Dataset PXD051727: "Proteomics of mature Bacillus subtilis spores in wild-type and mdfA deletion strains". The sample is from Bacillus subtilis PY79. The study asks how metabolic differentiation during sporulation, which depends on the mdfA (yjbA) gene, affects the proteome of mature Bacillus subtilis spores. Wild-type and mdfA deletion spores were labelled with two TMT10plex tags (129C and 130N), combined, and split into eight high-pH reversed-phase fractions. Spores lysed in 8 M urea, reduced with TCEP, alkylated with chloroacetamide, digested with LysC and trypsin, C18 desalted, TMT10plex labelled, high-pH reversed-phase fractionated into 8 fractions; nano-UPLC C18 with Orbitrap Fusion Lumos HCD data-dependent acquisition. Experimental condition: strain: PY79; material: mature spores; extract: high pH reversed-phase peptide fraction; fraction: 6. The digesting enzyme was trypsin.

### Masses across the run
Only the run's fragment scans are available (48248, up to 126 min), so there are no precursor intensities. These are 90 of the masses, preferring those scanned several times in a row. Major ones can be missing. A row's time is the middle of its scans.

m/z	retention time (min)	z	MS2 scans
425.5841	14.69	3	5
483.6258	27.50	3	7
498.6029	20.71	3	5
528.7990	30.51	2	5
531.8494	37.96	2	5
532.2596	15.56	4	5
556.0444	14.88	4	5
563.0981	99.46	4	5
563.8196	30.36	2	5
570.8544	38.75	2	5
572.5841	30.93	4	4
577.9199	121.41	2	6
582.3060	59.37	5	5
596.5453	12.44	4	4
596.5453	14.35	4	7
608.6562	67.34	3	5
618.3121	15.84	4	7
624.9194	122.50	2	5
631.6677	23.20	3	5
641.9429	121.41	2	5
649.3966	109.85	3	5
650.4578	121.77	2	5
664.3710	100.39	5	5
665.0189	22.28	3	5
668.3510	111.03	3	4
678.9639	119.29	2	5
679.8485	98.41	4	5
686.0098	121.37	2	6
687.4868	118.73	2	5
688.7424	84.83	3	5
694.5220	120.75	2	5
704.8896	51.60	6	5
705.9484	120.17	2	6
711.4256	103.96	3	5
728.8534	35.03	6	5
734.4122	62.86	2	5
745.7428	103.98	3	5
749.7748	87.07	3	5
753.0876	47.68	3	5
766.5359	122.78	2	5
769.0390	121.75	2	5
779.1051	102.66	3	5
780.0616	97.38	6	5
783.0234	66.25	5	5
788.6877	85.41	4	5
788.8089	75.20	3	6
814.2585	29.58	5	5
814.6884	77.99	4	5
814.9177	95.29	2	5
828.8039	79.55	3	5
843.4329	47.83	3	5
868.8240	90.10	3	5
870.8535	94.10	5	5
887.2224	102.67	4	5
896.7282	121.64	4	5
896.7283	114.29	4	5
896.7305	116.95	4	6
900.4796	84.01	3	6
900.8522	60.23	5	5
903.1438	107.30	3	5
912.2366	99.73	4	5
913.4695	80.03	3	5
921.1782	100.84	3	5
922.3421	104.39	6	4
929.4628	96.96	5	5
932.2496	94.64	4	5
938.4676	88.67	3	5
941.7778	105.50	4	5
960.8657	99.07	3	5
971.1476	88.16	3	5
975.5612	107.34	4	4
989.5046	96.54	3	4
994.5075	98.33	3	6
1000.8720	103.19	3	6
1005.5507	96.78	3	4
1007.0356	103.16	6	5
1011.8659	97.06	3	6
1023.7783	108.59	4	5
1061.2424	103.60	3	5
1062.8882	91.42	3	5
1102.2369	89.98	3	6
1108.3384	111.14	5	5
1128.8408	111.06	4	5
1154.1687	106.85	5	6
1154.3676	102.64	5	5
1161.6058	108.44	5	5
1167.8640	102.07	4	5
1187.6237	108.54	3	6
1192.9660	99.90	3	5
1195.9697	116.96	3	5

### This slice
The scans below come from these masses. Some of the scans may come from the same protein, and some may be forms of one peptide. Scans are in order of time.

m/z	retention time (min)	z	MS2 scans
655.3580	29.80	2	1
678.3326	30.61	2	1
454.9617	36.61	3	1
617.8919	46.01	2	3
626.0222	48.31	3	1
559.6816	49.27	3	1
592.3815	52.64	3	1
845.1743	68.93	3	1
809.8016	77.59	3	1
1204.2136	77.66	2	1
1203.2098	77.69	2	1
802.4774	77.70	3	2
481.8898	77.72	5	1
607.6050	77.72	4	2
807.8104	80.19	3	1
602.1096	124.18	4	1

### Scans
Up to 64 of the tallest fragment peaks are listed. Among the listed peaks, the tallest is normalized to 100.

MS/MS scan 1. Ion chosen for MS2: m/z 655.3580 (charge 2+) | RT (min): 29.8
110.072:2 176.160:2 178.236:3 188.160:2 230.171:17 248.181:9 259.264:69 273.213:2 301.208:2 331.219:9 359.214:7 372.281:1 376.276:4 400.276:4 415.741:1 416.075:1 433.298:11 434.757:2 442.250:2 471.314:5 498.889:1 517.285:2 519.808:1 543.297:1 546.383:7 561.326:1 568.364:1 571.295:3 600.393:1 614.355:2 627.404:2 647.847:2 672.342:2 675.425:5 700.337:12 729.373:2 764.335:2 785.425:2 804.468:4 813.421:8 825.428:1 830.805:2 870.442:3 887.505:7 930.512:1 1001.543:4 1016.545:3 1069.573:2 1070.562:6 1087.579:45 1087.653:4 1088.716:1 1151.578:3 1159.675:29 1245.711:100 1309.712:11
Ions assigned: 230.171 (tag ion), 331.219 (a1), 359.214 (b1), 376.276 (y1), 433.298 (y2), 442.250 (b2-CH4SO), 546.383 (y3), 571.295 (b3-CH4SO), 675.425 (y4), 700.337 (b4-CH4SO), 764.335 (b4), 804.468 (y5), 813.421 (b5-CH4SO), 870.442 (b6-CH4SO), 887.505 (y6-CH4SO), 1309.712 (precursor)
Possible identities:
* [TMT6plex]-EM[Oxidation]EEIGK[TMT6plex], probable, 90%
Source protein: Probable fructose-bisphosphate aldolase (fbaA, P13243)

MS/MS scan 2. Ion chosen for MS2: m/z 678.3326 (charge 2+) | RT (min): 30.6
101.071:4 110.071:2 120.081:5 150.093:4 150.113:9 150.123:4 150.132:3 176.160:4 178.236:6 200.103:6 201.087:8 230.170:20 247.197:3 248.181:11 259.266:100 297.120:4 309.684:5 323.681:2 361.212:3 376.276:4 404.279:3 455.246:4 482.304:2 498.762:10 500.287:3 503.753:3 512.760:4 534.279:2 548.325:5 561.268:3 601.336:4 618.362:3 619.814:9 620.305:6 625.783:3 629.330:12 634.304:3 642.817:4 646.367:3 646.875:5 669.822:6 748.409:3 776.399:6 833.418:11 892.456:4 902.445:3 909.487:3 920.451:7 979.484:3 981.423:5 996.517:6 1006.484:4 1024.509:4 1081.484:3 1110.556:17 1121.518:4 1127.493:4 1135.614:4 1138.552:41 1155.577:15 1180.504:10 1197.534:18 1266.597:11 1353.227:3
Ions assigned: 101.071 (imm(Q)), 120.081 (imm(F)), 200.103 (y2-H2O), 201.087 (y2-NH3), 230.170 (tag ion), 361.212 (b1), 500.287 (b2-NH3), 503.753 (b7-H2O^2), 512.760 (b7^2), 561.268 (b8-NH3^2), 618.362 (a3), 629.330 (b3-NH3), 669.822 (precursor-NH3^2), 776.399 (b4-NH3), 833.418 (b5-NH3), 920.451 (b6-NH3), 996.517 (a7), 1024.509 (b7), 1110.556 (a8), 1121.518 (b8-NH3), 1138.552 (b8), 1266.597 (b9)
Possible identities:
* [TMT6plex]-MREFGSSNQA, probable, 90%
Source protein: Probable fructose-bisphosphate aldolase (fbaA, P13243)

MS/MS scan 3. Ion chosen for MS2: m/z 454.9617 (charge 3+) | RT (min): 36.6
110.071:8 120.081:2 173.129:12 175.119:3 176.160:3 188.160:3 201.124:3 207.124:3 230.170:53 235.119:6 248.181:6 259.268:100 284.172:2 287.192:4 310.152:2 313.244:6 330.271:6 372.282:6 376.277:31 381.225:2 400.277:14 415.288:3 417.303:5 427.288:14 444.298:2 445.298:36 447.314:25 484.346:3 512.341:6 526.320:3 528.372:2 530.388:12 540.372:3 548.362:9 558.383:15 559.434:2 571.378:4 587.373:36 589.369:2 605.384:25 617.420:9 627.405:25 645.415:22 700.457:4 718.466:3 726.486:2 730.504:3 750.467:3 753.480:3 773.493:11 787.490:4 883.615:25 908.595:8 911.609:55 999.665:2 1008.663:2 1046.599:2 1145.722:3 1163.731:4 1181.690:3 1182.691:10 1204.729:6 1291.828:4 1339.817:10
Ions assigned: 230.170 (tag ion), 330.271 (a1), 376.277 (y1), 417.303 (a2), 427.288 (b2-H2O), 445.298 (b2), 447.314 (y2), 530.388 (a3), 540.372 (b3-H2O), 548.362 (y3), 558.383 (b3), 587.373 (y4-H2O), 605.384 (y4), 617.420 (a4), 627.405 (b4-H2O), 645.415 (b4), 700.457 (y5-H2O), 718.466 (y5), 787.490 (y6-H2O)
Possible identities:
* K[TMT6plex]SISLGTAK[TMT6plex], confident, 99%
Source protein: Probable fructose-bisphosphate aldolase (fbaA, P13243)

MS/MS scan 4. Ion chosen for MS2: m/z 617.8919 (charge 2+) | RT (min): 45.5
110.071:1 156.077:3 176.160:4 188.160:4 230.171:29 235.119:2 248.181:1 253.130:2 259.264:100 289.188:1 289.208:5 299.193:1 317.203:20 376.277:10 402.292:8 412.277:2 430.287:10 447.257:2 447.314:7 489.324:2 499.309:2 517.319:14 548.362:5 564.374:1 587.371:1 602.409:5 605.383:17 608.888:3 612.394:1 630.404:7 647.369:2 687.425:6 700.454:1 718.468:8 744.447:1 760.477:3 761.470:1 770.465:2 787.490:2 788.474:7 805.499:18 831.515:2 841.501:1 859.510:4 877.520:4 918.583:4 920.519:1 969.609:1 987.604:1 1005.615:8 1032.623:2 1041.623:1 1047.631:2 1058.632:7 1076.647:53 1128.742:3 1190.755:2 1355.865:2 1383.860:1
Against scan 3, this peptide measures about 128.09 Da lighter. The peaks in common include that scan's y1, y2, y3, y4 and y5. Shifted by that mass: that scan's b2 to 317.203 (b1 here), b3 to 430.287 (b2 here), b4 to 517.319 (b3 here).
Ions assigned: 230.171 (tag ion), 289.208 (a1), 317.203 (b1), 376.277 (y1), 402.292 (a2), 412.277 (b2-H2O), 430.287 (b2), 447.314 (y2), 489.324 (a3), 499.309 (b3-H2O), 517.319 (b3), 548.362 (y3), 587.371 (y4-H2O), 602.409 (a4), 605.383 (y4), 608.888 (precursor-H2O^2), 612.394 (b4-H2O), 630.404 (b4), 687.425 (b5), 700.454 (y5-H2O), 718.468 (y5), 760.477 (a6), 770.465 (b6-H2O), 787.490 (y6-H2O), 788.474 (b6), 805.499 (y6), 831.515 (a7), 841.501 (b7-H2O), 859.510 (b7), 918.583 (y7)
Possible identities:
* [TMT6plex]-SISLGTAK[TMT6plex], confident, 99%
Source protein: Probable fructose-bisphosphate aldolase (fbaA, P13243)

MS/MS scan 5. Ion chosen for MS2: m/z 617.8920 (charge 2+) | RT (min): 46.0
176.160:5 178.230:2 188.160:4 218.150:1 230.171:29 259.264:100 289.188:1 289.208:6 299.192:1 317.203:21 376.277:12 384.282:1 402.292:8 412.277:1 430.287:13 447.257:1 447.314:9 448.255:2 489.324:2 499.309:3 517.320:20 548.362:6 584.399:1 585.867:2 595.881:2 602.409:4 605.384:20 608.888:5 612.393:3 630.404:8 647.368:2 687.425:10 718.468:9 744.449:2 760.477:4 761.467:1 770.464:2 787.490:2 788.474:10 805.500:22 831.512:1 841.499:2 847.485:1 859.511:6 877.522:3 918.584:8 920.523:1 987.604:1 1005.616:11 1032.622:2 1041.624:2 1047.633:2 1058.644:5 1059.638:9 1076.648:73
Same precursor as scan 4. Recurring here: that scan's b7, y1, y2, y3, y4, y5, y6 and y7.
Ions assigned: 230.171 (tag ion), 289.208 (a1), 317.203 (b1), 376.277 (y1), 402.292 (a2), 412.277 (b2-H2O), 430.287 (b2), 447.314 (y2), 489.324 (a3), 499.309 (b3-H2O), 517.320 (b3), 548.362 (y3), 602.409 (a4), 605.384 (y4), 608.888 (precursor-H2O^2), 612.393 (b4-H2O), 630.404 (b4), 687.425 (b5), 718.468 (y5), 760.477 (a6), 770.464 (b6-H2O), 787.490 (y6-H2O), 788.474 (b6), 805.500 (y6), 831.512 (a7), 841.499 (b7-H2O), 859.511 (b7), 918.584 (y7)
Possible identities:
* [TMT6plex]-SISLGTAK[TMT6plex], confident, 99%
Source protein: Probable fructose-bisphosphate aldolase (fbaA, P13243)

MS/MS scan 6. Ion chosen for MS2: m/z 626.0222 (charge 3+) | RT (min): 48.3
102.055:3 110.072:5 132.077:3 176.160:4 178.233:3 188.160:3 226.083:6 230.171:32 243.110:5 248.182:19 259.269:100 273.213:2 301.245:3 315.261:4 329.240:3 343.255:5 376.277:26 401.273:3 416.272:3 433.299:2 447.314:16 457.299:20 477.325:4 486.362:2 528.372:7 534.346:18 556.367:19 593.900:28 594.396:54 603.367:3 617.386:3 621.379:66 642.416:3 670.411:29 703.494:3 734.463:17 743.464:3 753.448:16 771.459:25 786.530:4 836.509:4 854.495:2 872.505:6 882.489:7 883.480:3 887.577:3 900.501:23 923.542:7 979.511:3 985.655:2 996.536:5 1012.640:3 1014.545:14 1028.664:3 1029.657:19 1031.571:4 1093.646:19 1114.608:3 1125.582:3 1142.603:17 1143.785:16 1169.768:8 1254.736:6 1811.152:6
Ions assigned: 102.055 (imm(E)), 230.171 (tag ion), 243.110 (int(NQ)), 315.261 (a1), 343.255 (b1), 376.277 (y1), 447.314 (y2), 457.299 (b2), 528.372 (a3), 534.346 (y3), 556.367 (b3), 603.367 (y4-H2O), 621.379 (y4), 642.416 (a4), 670.411 (b4), 734.463 (y5), 743.464 (a5), 753.448 (b5-H2O), 771.459 (b5), 872.505 (a6), 882.489 (b6-H2O), 883.480 (b6-NH3), 900.501 (b6), 996.536 (b7-H2O), 1014.545 (b7), 1114.608 (a8), 1125.582 (b8-NH3), 1142.603 (b8)
Possible identities:
* [TMT6plex]-INVNTENQISSAK[TMT6plex], confident, 99%
Source protein: Probable fructose-bisphosphate aldolase (fbaA, P13243)

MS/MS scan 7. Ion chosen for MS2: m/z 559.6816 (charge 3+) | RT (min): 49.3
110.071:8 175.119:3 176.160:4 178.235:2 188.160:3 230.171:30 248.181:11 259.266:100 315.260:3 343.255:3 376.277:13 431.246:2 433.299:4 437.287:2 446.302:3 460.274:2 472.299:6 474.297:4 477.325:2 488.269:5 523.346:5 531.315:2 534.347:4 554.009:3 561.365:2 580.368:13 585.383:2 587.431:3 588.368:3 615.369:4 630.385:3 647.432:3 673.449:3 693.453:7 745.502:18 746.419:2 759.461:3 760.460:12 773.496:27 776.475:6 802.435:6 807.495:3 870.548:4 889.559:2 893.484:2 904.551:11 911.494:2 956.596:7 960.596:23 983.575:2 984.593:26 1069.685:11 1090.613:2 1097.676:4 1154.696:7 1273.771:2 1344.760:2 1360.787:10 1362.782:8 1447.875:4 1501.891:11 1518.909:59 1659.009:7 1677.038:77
Ions assigned: 230.171 (tag ion), 376.277 (y1), 523.346 (y2), 554.009 (precursor-NH3^3), 580.368 (y3), 587.431 (b1), 693.453 (y4), 745.502 (a3), 773.496 (b3), 807.495 (y5), 870.548 (b4), 904.551 (y6), 956.596 (a5), 984.593 (b5), 1069.685 (a6), 1090.613 (y8), 1097.676 (b6), 1154.696 (b7), 1677.038 (precursor)
Possible identities:
* [TMT6plex]-K[TMT6plex]GEPNLGFK[TMT6plex], confident, 99%
Source protein: Probable fructose-bisphosphate aldolase (fbaA, P13243)

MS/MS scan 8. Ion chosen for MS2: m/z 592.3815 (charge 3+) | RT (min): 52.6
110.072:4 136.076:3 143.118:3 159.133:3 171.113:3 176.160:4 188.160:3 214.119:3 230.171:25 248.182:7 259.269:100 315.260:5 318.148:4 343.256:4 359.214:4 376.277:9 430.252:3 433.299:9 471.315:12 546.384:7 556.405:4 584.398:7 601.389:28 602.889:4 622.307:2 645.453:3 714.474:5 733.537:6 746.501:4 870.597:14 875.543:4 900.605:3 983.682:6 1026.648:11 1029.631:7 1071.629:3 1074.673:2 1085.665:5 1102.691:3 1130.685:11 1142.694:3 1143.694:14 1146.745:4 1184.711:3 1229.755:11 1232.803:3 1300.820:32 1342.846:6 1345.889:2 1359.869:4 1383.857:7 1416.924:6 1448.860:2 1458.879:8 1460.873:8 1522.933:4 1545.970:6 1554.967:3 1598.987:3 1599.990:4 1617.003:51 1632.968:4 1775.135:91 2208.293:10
Ions assigned: 230.171 (tag ion), 359.214 (b1), 376.277 (y1), 430.252 (b2), 433.299 (y2), 546.384 (y3), 645.453 (y4), 746.501 (y5), 875.543 (y6), 1029.631 (b5), 1102.691 (a6), 1130.685 (b6), 1229.755 (b7), 1232.803 (y7), 1342.846 (b8), 1345.889 (y8), 1416.924 (y9), 1775.135 (precursor)
Possible identities:
* [TMT6plex]-EAIK[TMT6plex]ETVIGK[TMT6plex], probable, 90%
Source protein: Probable fructose-bisphosphate aldolase (fbaA, P13243)

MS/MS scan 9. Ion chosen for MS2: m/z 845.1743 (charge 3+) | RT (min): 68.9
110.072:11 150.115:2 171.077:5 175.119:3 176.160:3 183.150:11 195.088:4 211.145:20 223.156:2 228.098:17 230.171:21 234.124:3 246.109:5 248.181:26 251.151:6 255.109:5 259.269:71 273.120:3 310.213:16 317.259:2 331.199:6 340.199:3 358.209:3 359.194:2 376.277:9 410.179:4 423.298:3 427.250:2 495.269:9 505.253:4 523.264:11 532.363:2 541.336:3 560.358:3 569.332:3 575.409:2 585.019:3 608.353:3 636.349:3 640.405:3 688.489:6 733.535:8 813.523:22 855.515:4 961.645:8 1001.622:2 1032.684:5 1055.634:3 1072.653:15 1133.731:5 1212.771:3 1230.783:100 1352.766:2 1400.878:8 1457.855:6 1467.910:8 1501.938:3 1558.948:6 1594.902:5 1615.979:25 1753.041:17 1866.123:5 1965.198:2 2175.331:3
Ions assigned: 110.072 (imm(H)), 171.077 (b2-H2O), 183.150 (int(LP-CO)), 195.088 (int(HG)), 211.145 (int(LP)), 223.156 (int(LH-CO)), 228.098 (b3-H2O), 230.171 (tag ion), 246.109 (b3), 251.151 (int(LH)), 273.120 (int(GGTG)), 310.213 (int(PLV)), 331.199 (a4), 359.194 (b4), 376.277 (y1), 423.298 (int(LPLV)), 541.336 (a6), 560.358 (int(PLVLH)), 569.332 (b6), 733.535 (y2), 855.515 (int(PTADIK[TMT6plex])), 961.645 (y4), 1032.684 (y5), 1133.731 (y6), 1212.771 (y7-H2O), 1230.783 (y7), 1400.878 (y9), 1501.938 (y10), 1558.948 (y11), 1615.979 (y12), 1753.041 (y13), 1866.123 (y14), 1965.198 (y15), 2175.331 (y17)
Possible identities:
* STGLPLVLHGGTGIPTADIK[TMT6plex]K[TMT6plex], confident, 99%
Source protein: Probable fructose-bisphosphate aldolase (fbaA, P13243)

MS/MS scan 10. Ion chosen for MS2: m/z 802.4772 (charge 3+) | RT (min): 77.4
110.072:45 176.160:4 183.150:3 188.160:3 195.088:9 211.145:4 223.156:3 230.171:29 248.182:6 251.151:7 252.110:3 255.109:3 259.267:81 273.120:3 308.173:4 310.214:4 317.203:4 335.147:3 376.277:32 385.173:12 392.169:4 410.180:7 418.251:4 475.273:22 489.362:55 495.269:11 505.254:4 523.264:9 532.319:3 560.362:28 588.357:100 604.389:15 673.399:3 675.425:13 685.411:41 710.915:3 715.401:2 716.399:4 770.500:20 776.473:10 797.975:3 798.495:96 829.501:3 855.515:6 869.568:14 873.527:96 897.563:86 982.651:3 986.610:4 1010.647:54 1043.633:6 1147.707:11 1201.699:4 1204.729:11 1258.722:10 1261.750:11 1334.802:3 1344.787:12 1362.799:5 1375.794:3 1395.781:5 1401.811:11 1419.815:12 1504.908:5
Ions assigned: 110.072 (imm(H)), 183.150 (int(LP-CO)), 195.088 (int(HG)), 211.145 (int(LP)), 223.156 (int(LH-CO)), 230.171 (tag ion), 251.151 (int(LH)), 252.110 (int(HGG)), 273.120 (int(GGTG)), 308.173 (int(LHG)), 310.214 (int(PLV)), 317.203 (b1), 376.277 (y1), 385.173 (int(PTAD)), 418.251 (b2), 475.273 (b3), 489.362 (y2), 560.362 (a4), 588.357 (b4), 604.389 (y3), 675.425 (y4), 685.411 (b5), 770.500 (a6), 776.473 (y5), 798.495 (b6), 855.515 (y6-H2O), 869.568 (a7), 873.527 (y6), 897.563 (b7), 982.651 (a8), 986.610 (y7), 1010.647 (b8), 1043.633 (y8), 1147.707 (b9), 1201.699 (y10), 1204.729 (b10), 1258.722 (y11), 1261.750 (b11), 1334.802 (a12), 1344.787 (b12-H2O), 1362.799 (b12), 1395.781 (y12), 1401.811 (b13-H2O), 1419.815 (b13)
Possible identities:
* [TMT6plex]-STGLPLVLHGGTGIPTADIK[TMT6plex], confident, 99%
Source protein: Probable fructose-bisphosphate aldolase (fbaA, P13243)

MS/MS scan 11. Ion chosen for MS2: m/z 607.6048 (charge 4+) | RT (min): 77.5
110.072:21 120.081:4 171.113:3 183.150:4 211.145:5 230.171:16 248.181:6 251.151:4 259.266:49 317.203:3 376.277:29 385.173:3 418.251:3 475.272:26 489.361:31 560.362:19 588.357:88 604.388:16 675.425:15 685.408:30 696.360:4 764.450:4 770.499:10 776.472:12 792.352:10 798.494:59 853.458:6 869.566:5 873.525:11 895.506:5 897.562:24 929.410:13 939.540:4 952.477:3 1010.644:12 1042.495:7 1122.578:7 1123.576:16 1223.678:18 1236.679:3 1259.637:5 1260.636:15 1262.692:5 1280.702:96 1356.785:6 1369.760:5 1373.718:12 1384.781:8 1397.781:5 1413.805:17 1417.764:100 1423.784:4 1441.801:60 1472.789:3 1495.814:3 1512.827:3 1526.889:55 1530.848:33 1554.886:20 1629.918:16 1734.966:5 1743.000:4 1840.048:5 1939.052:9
Ions assigned: none made
Possible identities: none found

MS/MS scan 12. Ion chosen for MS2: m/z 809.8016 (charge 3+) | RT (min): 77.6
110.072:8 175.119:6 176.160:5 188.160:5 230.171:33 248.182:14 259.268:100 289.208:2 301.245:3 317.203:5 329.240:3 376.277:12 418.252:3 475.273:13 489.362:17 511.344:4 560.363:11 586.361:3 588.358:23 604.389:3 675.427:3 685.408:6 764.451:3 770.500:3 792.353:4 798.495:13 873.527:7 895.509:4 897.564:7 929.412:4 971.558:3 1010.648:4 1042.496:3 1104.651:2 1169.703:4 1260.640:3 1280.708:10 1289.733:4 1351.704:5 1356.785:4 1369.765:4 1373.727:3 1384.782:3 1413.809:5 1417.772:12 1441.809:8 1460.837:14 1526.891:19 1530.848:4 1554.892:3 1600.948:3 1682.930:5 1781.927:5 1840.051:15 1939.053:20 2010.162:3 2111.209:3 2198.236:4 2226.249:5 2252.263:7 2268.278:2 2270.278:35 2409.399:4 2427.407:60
Ions assigned: none made
Possible identities: unknown

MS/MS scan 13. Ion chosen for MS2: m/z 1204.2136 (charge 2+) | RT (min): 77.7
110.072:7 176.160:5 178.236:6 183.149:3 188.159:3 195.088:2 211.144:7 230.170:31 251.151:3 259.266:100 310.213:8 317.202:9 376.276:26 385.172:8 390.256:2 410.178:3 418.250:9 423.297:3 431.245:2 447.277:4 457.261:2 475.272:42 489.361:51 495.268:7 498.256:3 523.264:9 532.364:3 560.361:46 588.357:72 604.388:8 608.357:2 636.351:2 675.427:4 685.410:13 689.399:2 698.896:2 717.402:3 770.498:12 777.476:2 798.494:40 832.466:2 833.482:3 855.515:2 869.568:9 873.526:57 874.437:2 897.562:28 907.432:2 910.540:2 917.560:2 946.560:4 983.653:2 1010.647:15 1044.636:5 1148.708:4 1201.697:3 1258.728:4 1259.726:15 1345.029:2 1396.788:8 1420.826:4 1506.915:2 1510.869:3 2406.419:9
Ions assigned: 110.072 (imm(H)), 183.149 (int(LP-CO)), 195.088 (int(HG)), 211.144 (int(LP)), 230.170 (tag ion), 251.151 (int(LH)), 310.213 (int(PLV)), 317.202 (b1), 376.276 (y1), 385.172 (int(PTAD)), 390.256 (a2), 418.250 (b2), 423.297 (int(LPLV)), 447.277 (a3), 457.261 (b3-H2O), 475.272 (b3), 489.361 (y2), 498.256 (int(PTADI)), 560.361 (a4), 588.357 (b4), 604.388 (y3), 675.427 (y4), 685.410 (b5), 770.498 (a6), 798.494 (b6), 855.515 (y6-H2O), 869.568 (a7), 873.526 (y6), 897.562 (b7), 1010.647 (b8), 1201.697 (y10), 1258.728 (y11), 1259.726 (y11 M+1)
Possible identities:
* [TMT6plex]-STGLPLVLHGGTGIPTADIK[TMT6plex] selected as M+2, confident, 99%
Source protein: Probable fructose-bisphosphate aldolase (fbaA, P13243)

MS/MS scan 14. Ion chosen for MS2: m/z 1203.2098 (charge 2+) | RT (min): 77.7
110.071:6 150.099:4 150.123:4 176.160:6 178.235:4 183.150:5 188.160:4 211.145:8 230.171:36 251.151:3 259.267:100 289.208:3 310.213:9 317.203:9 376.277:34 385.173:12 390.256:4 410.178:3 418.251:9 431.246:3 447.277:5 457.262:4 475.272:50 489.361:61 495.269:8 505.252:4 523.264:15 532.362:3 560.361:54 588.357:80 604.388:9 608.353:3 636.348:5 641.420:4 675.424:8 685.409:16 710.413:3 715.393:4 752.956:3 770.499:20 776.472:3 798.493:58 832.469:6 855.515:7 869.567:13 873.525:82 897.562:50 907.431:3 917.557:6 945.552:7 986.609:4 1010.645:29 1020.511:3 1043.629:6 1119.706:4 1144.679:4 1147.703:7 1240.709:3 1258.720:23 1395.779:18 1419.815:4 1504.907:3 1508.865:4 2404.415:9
The same neutral mass as scan 10, in a different charge state and at about the same time. The peaks in common include scan 10's y3, y4, y5, y6, y7, y8, y11 and y12.
Ions assigned: 110.071 (imm(H)), 183.150 (int(LP-CO)), 211.145 (int(LP)), 230.171 (tag ion), 251.151 (int(LH)), 289.208 (a1), 310.213 (int(PLV)), 317.203 (b1), 376.277 (y1), 385.173 (int(PTAD)), 390.256 (a2), 418.251 (b2), 447.277 (a3), 457.262 (b3-H2O), 475.272 (b3), 489.361 (y2), 560.361 (a4), 588.357 (b4), 604.388 (y3), 675.424 (y4), 685.409 (b5), 710.413 (b13^2), 770.499 (a6), 776.472 (y5), 798.493 (b6), 855.515 (y6-H2O), 869.567 (a7), 873.525 (y6), 897.562 (b7), 986.609 (y7), 1010.645 (b8), 1043.629 (y8), 1119.706 (a9), 1144.679 (y9), 1147.703 (b9), 1240.709 (y11-H2O), 1258.720 (y11), 1395.779 (y12), 1419.815 (b13), 1508.865 (y13)
Possible identities:
* [TMT6plex]-STGLPLVLHGGTGIPTADIK[TMT6plex], confident, 99%
Source protein: Probable fructose-bisphosphate aldolase (fbaA, P13243)

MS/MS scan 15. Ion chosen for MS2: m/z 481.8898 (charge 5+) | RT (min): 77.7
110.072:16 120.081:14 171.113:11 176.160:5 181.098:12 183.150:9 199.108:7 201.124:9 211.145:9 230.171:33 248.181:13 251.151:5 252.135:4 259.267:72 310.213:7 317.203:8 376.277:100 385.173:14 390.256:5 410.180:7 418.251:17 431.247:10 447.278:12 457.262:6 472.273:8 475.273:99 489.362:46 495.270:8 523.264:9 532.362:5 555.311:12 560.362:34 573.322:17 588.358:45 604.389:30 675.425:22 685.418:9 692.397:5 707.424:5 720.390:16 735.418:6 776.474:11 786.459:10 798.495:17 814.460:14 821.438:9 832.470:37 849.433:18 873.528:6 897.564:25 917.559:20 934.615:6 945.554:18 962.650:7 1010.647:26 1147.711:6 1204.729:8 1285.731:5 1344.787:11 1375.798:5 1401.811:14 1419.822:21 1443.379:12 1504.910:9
Same neutral mass as scan 10, in a different charge state and at about the same time. The peaks in common include that scan's b10, b13, y1, y2, y3, y4, y5 and y6.
Ions assigned: 110.072 (imm(H)), 171.113 (int(GL)), 181.098 (int(PT-H2O)), 183.150 (int(LP-CO)), 199.108 (int(PT)), 211.145 (int(LP)), 230.171 (tag ion), 251.151 (int(LH)), 310.213 (int(PLV)), 317.203 (b1), 376.277 (y1), 385.173 (int(PTAD)), 390.256 (a2), 418.251 (b2), 447.278 (a3), 457.262 (b3-H2O), 475.273 (b3), 489.362 (y2), 560.362 (a4), 588.358 (b4), 604.389 (y3), 675.425 (y4), 776.474 (y5), 798.495 (b6), 873.528 (y6), 897.564 (b7), 1010.647 (b8), 1147.711 (b9), 1204.729 (b10), 1344.787 (b12-H2O), 1401.811 (b13-H2O), 1419.822 (b13)
Possible identities:
* [TMT6plex]-STGLPLVLHGGTGIPTADIK[TMT6plex], confident, 99%
Source protein: Probable fructose-bisphosphate aldolase (fbaA, P13243)

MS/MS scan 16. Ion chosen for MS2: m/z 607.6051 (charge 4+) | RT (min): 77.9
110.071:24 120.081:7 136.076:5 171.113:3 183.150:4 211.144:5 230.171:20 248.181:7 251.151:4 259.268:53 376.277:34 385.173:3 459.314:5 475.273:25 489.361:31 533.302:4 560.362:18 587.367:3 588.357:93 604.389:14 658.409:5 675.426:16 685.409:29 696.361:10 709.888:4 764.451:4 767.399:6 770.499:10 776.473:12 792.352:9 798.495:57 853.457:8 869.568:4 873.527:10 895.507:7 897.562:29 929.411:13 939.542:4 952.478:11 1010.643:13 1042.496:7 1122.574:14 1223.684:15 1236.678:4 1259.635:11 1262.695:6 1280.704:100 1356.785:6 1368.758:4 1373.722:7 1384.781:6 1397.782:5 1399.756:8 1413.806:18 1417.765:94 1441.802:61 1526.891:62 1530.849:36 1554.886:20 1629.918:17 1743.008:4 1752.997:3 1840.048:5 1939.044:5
Ions assigned: none made
Possible identities: none found

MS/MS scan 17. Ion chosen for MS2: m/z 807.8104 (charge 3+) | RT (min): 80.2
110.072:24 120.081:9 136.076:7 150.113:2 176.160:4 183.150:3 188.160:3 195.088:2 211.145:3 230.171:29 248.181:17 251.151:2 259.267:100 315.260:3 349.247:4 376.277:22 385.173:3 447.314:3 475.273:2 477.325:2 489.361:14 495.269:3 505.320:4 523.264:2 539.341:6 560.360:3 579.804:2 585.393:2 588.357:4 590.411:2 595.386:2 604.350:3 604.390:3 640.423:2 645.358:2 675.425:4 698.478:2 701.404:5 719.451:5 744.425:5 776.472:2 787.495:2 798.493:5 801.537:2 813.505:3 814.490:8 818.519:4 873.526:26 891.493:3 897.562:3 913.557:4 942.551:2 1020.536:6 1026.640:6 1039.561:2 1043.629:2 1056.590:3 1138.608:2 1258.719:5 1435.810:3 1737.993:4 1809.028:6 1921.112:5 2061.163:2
Compared with scan 15, this peptide measures about 16.00 Da heavier. The peaks in common include that scan's b3, b4, y1, y2, y3, y4, y5 and y6. Moved by the same mass: scan 15's b6 to 814.490, b7 to 913.557, b8 to 1026.640, b13 to 1435.810.
Ions assigned: 110.072 (imm(H)), 230.171 (tag ion), 376.277 (y1), 385.173 (int(PTAD)), 475.273 (b3), 489.361 (y2), 560.360 (a4), 588.357 (b4), 604.390 (y3), 675.425 (y4), 701.404 (b5), 776.472 (y5), 814.490 (b6), 873.526 (y6), 913.557 (b7), 1026.640 (b8), 1043.629 (y8), 1258.719 (y11), 1435.810 (b13)
Possible identities:
* [TMT6plex]-STGLP[Oxidation]LVLHGGTGIPTADIK[TMT6plex], likely, 75%
Source protein: Probable fructose-bisphosphate aldolase (fbaA, P13243), if the peptide is right

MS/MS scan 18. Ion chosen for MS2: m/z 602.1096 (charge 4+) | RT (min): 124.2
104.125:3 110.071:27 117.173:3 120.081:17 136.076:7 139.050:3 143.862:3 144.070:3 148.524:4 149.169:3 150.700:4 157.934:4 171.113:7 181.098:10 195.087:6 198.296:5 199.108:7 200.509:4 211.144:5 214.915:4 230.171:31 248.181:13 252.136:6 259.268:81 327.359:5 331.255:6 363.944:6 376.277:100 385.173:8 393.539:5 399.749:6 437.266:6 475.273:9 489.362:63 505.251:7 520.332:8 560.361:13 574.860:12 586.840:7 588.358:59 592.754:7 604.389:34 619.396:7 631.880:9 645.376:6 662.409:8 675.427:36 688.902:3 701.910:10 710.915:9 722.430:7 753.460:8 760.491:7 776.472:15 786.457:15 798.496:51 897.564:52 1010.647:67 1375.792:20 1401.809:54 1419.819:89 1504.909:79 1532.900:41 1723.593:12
Same neutral mass as scan 10, in a different charge state, but 47 min later. Shared peaks include that scan's b7, b8, b13, y1, y2, y3, y4 and y5.
Ions assigned: 110.071 (imm(H)), 171.113 (int(GL)), 181.098 (int(PT-H2O)), 195.087 (int(HG)), 199.108 (int(PT)), 211.144 (int(LP)), 230.171 (tag ion), 376.277 (y1), 385.173 (int(PTAD)), 437.266 (y6^2), 475.273 (b3), 489.362 (y2), 560.361 (a4), 588.358 (b4), 604.389 (y3), 675.427 (y4), 776.472 (y5), 798.496 (b6), 897.564 (b7), 1010.647 (b8), 1401.809 (b13-H2O), 1419.819 (b13), 1504.909 (a14), 1532.900 (b14)
Possible identities:
* [TMT6plex]-STGLPLVLHGGTGIPTADIK[TMT6plex], confident, 99%
Source protein: Probable fructose-bisphosphate aldolase (fbaA, P13243)

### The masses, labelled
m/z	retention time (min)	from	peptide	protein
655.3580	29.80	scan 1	[TMT6plex]-EM[Oxidation]EEIGK[TMT6plex]	fbaA
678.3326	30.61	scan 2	[TMT6plex]-MREFGSSNQA	fbaA
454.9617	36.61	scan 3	K[TMT6plex]SISLGTAK[TMT6plex]	fbaA
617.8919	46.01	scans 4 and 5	[TMT6plex]-SISLGTAK[TMT6plex]	fbaA
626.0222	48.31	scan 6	[TMT6plex]-INVNTENQISSAK[TMT6plex]	fbaA
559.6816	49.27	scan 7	[TMT6plex]-K[TMT6plex]GEPNLGFK[TMT6plex]	fbaA
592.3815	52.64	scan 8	[TMT6plex]-EAIK[TMT6plex]ETVIGK[TMT6plex]	fbaA
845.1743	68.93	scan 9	STGLPLVLHGGTGIPTADIK[TMT6plex]K[TMT6plex]	fbaA
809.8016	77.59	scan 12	unknown	-
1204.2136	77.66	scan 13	[TMT6plex]-STGLPLVLHGGTGIPTADIK[TMT6plex] selected as M+2	fbaA
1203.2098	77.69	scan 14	[TMT6plex]-STGLPLVLHGGTGIPTADIK[TMT6plex]	fbaA
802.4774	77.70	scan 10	[TMT6plex]-STGLPLVLHGGTGIPTADIK[TMT6plex]	fbaA
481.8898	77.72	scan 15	[TMT6plex]-STGLPLVLHGGTGIPTADIK[TMT6plex]	fbaA
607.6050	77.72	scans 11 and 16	unknown	-
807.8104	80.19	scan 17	[TMT6plex]-STGLP[Oxidation]LVLHGGTGIPTADIK[TMT6plex] (uncertain)	fbaA, if the peptide is right
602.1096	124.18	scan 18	[TMT6plex]-STGLPLVLHGGTGIPTADIK[TMT6plex]	fbaA

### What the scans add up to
- Scans 1, 2, 3, 4, 5, 6, 7, 8, 9, 10, 13, 14, 15 and 18: 9 peptides of Probable fructose-bisphosphate aldolase (fbaA, P13243). These scans cover residues 185-242 and 266-285 of its 285 residues. Scan 17 may belong here too.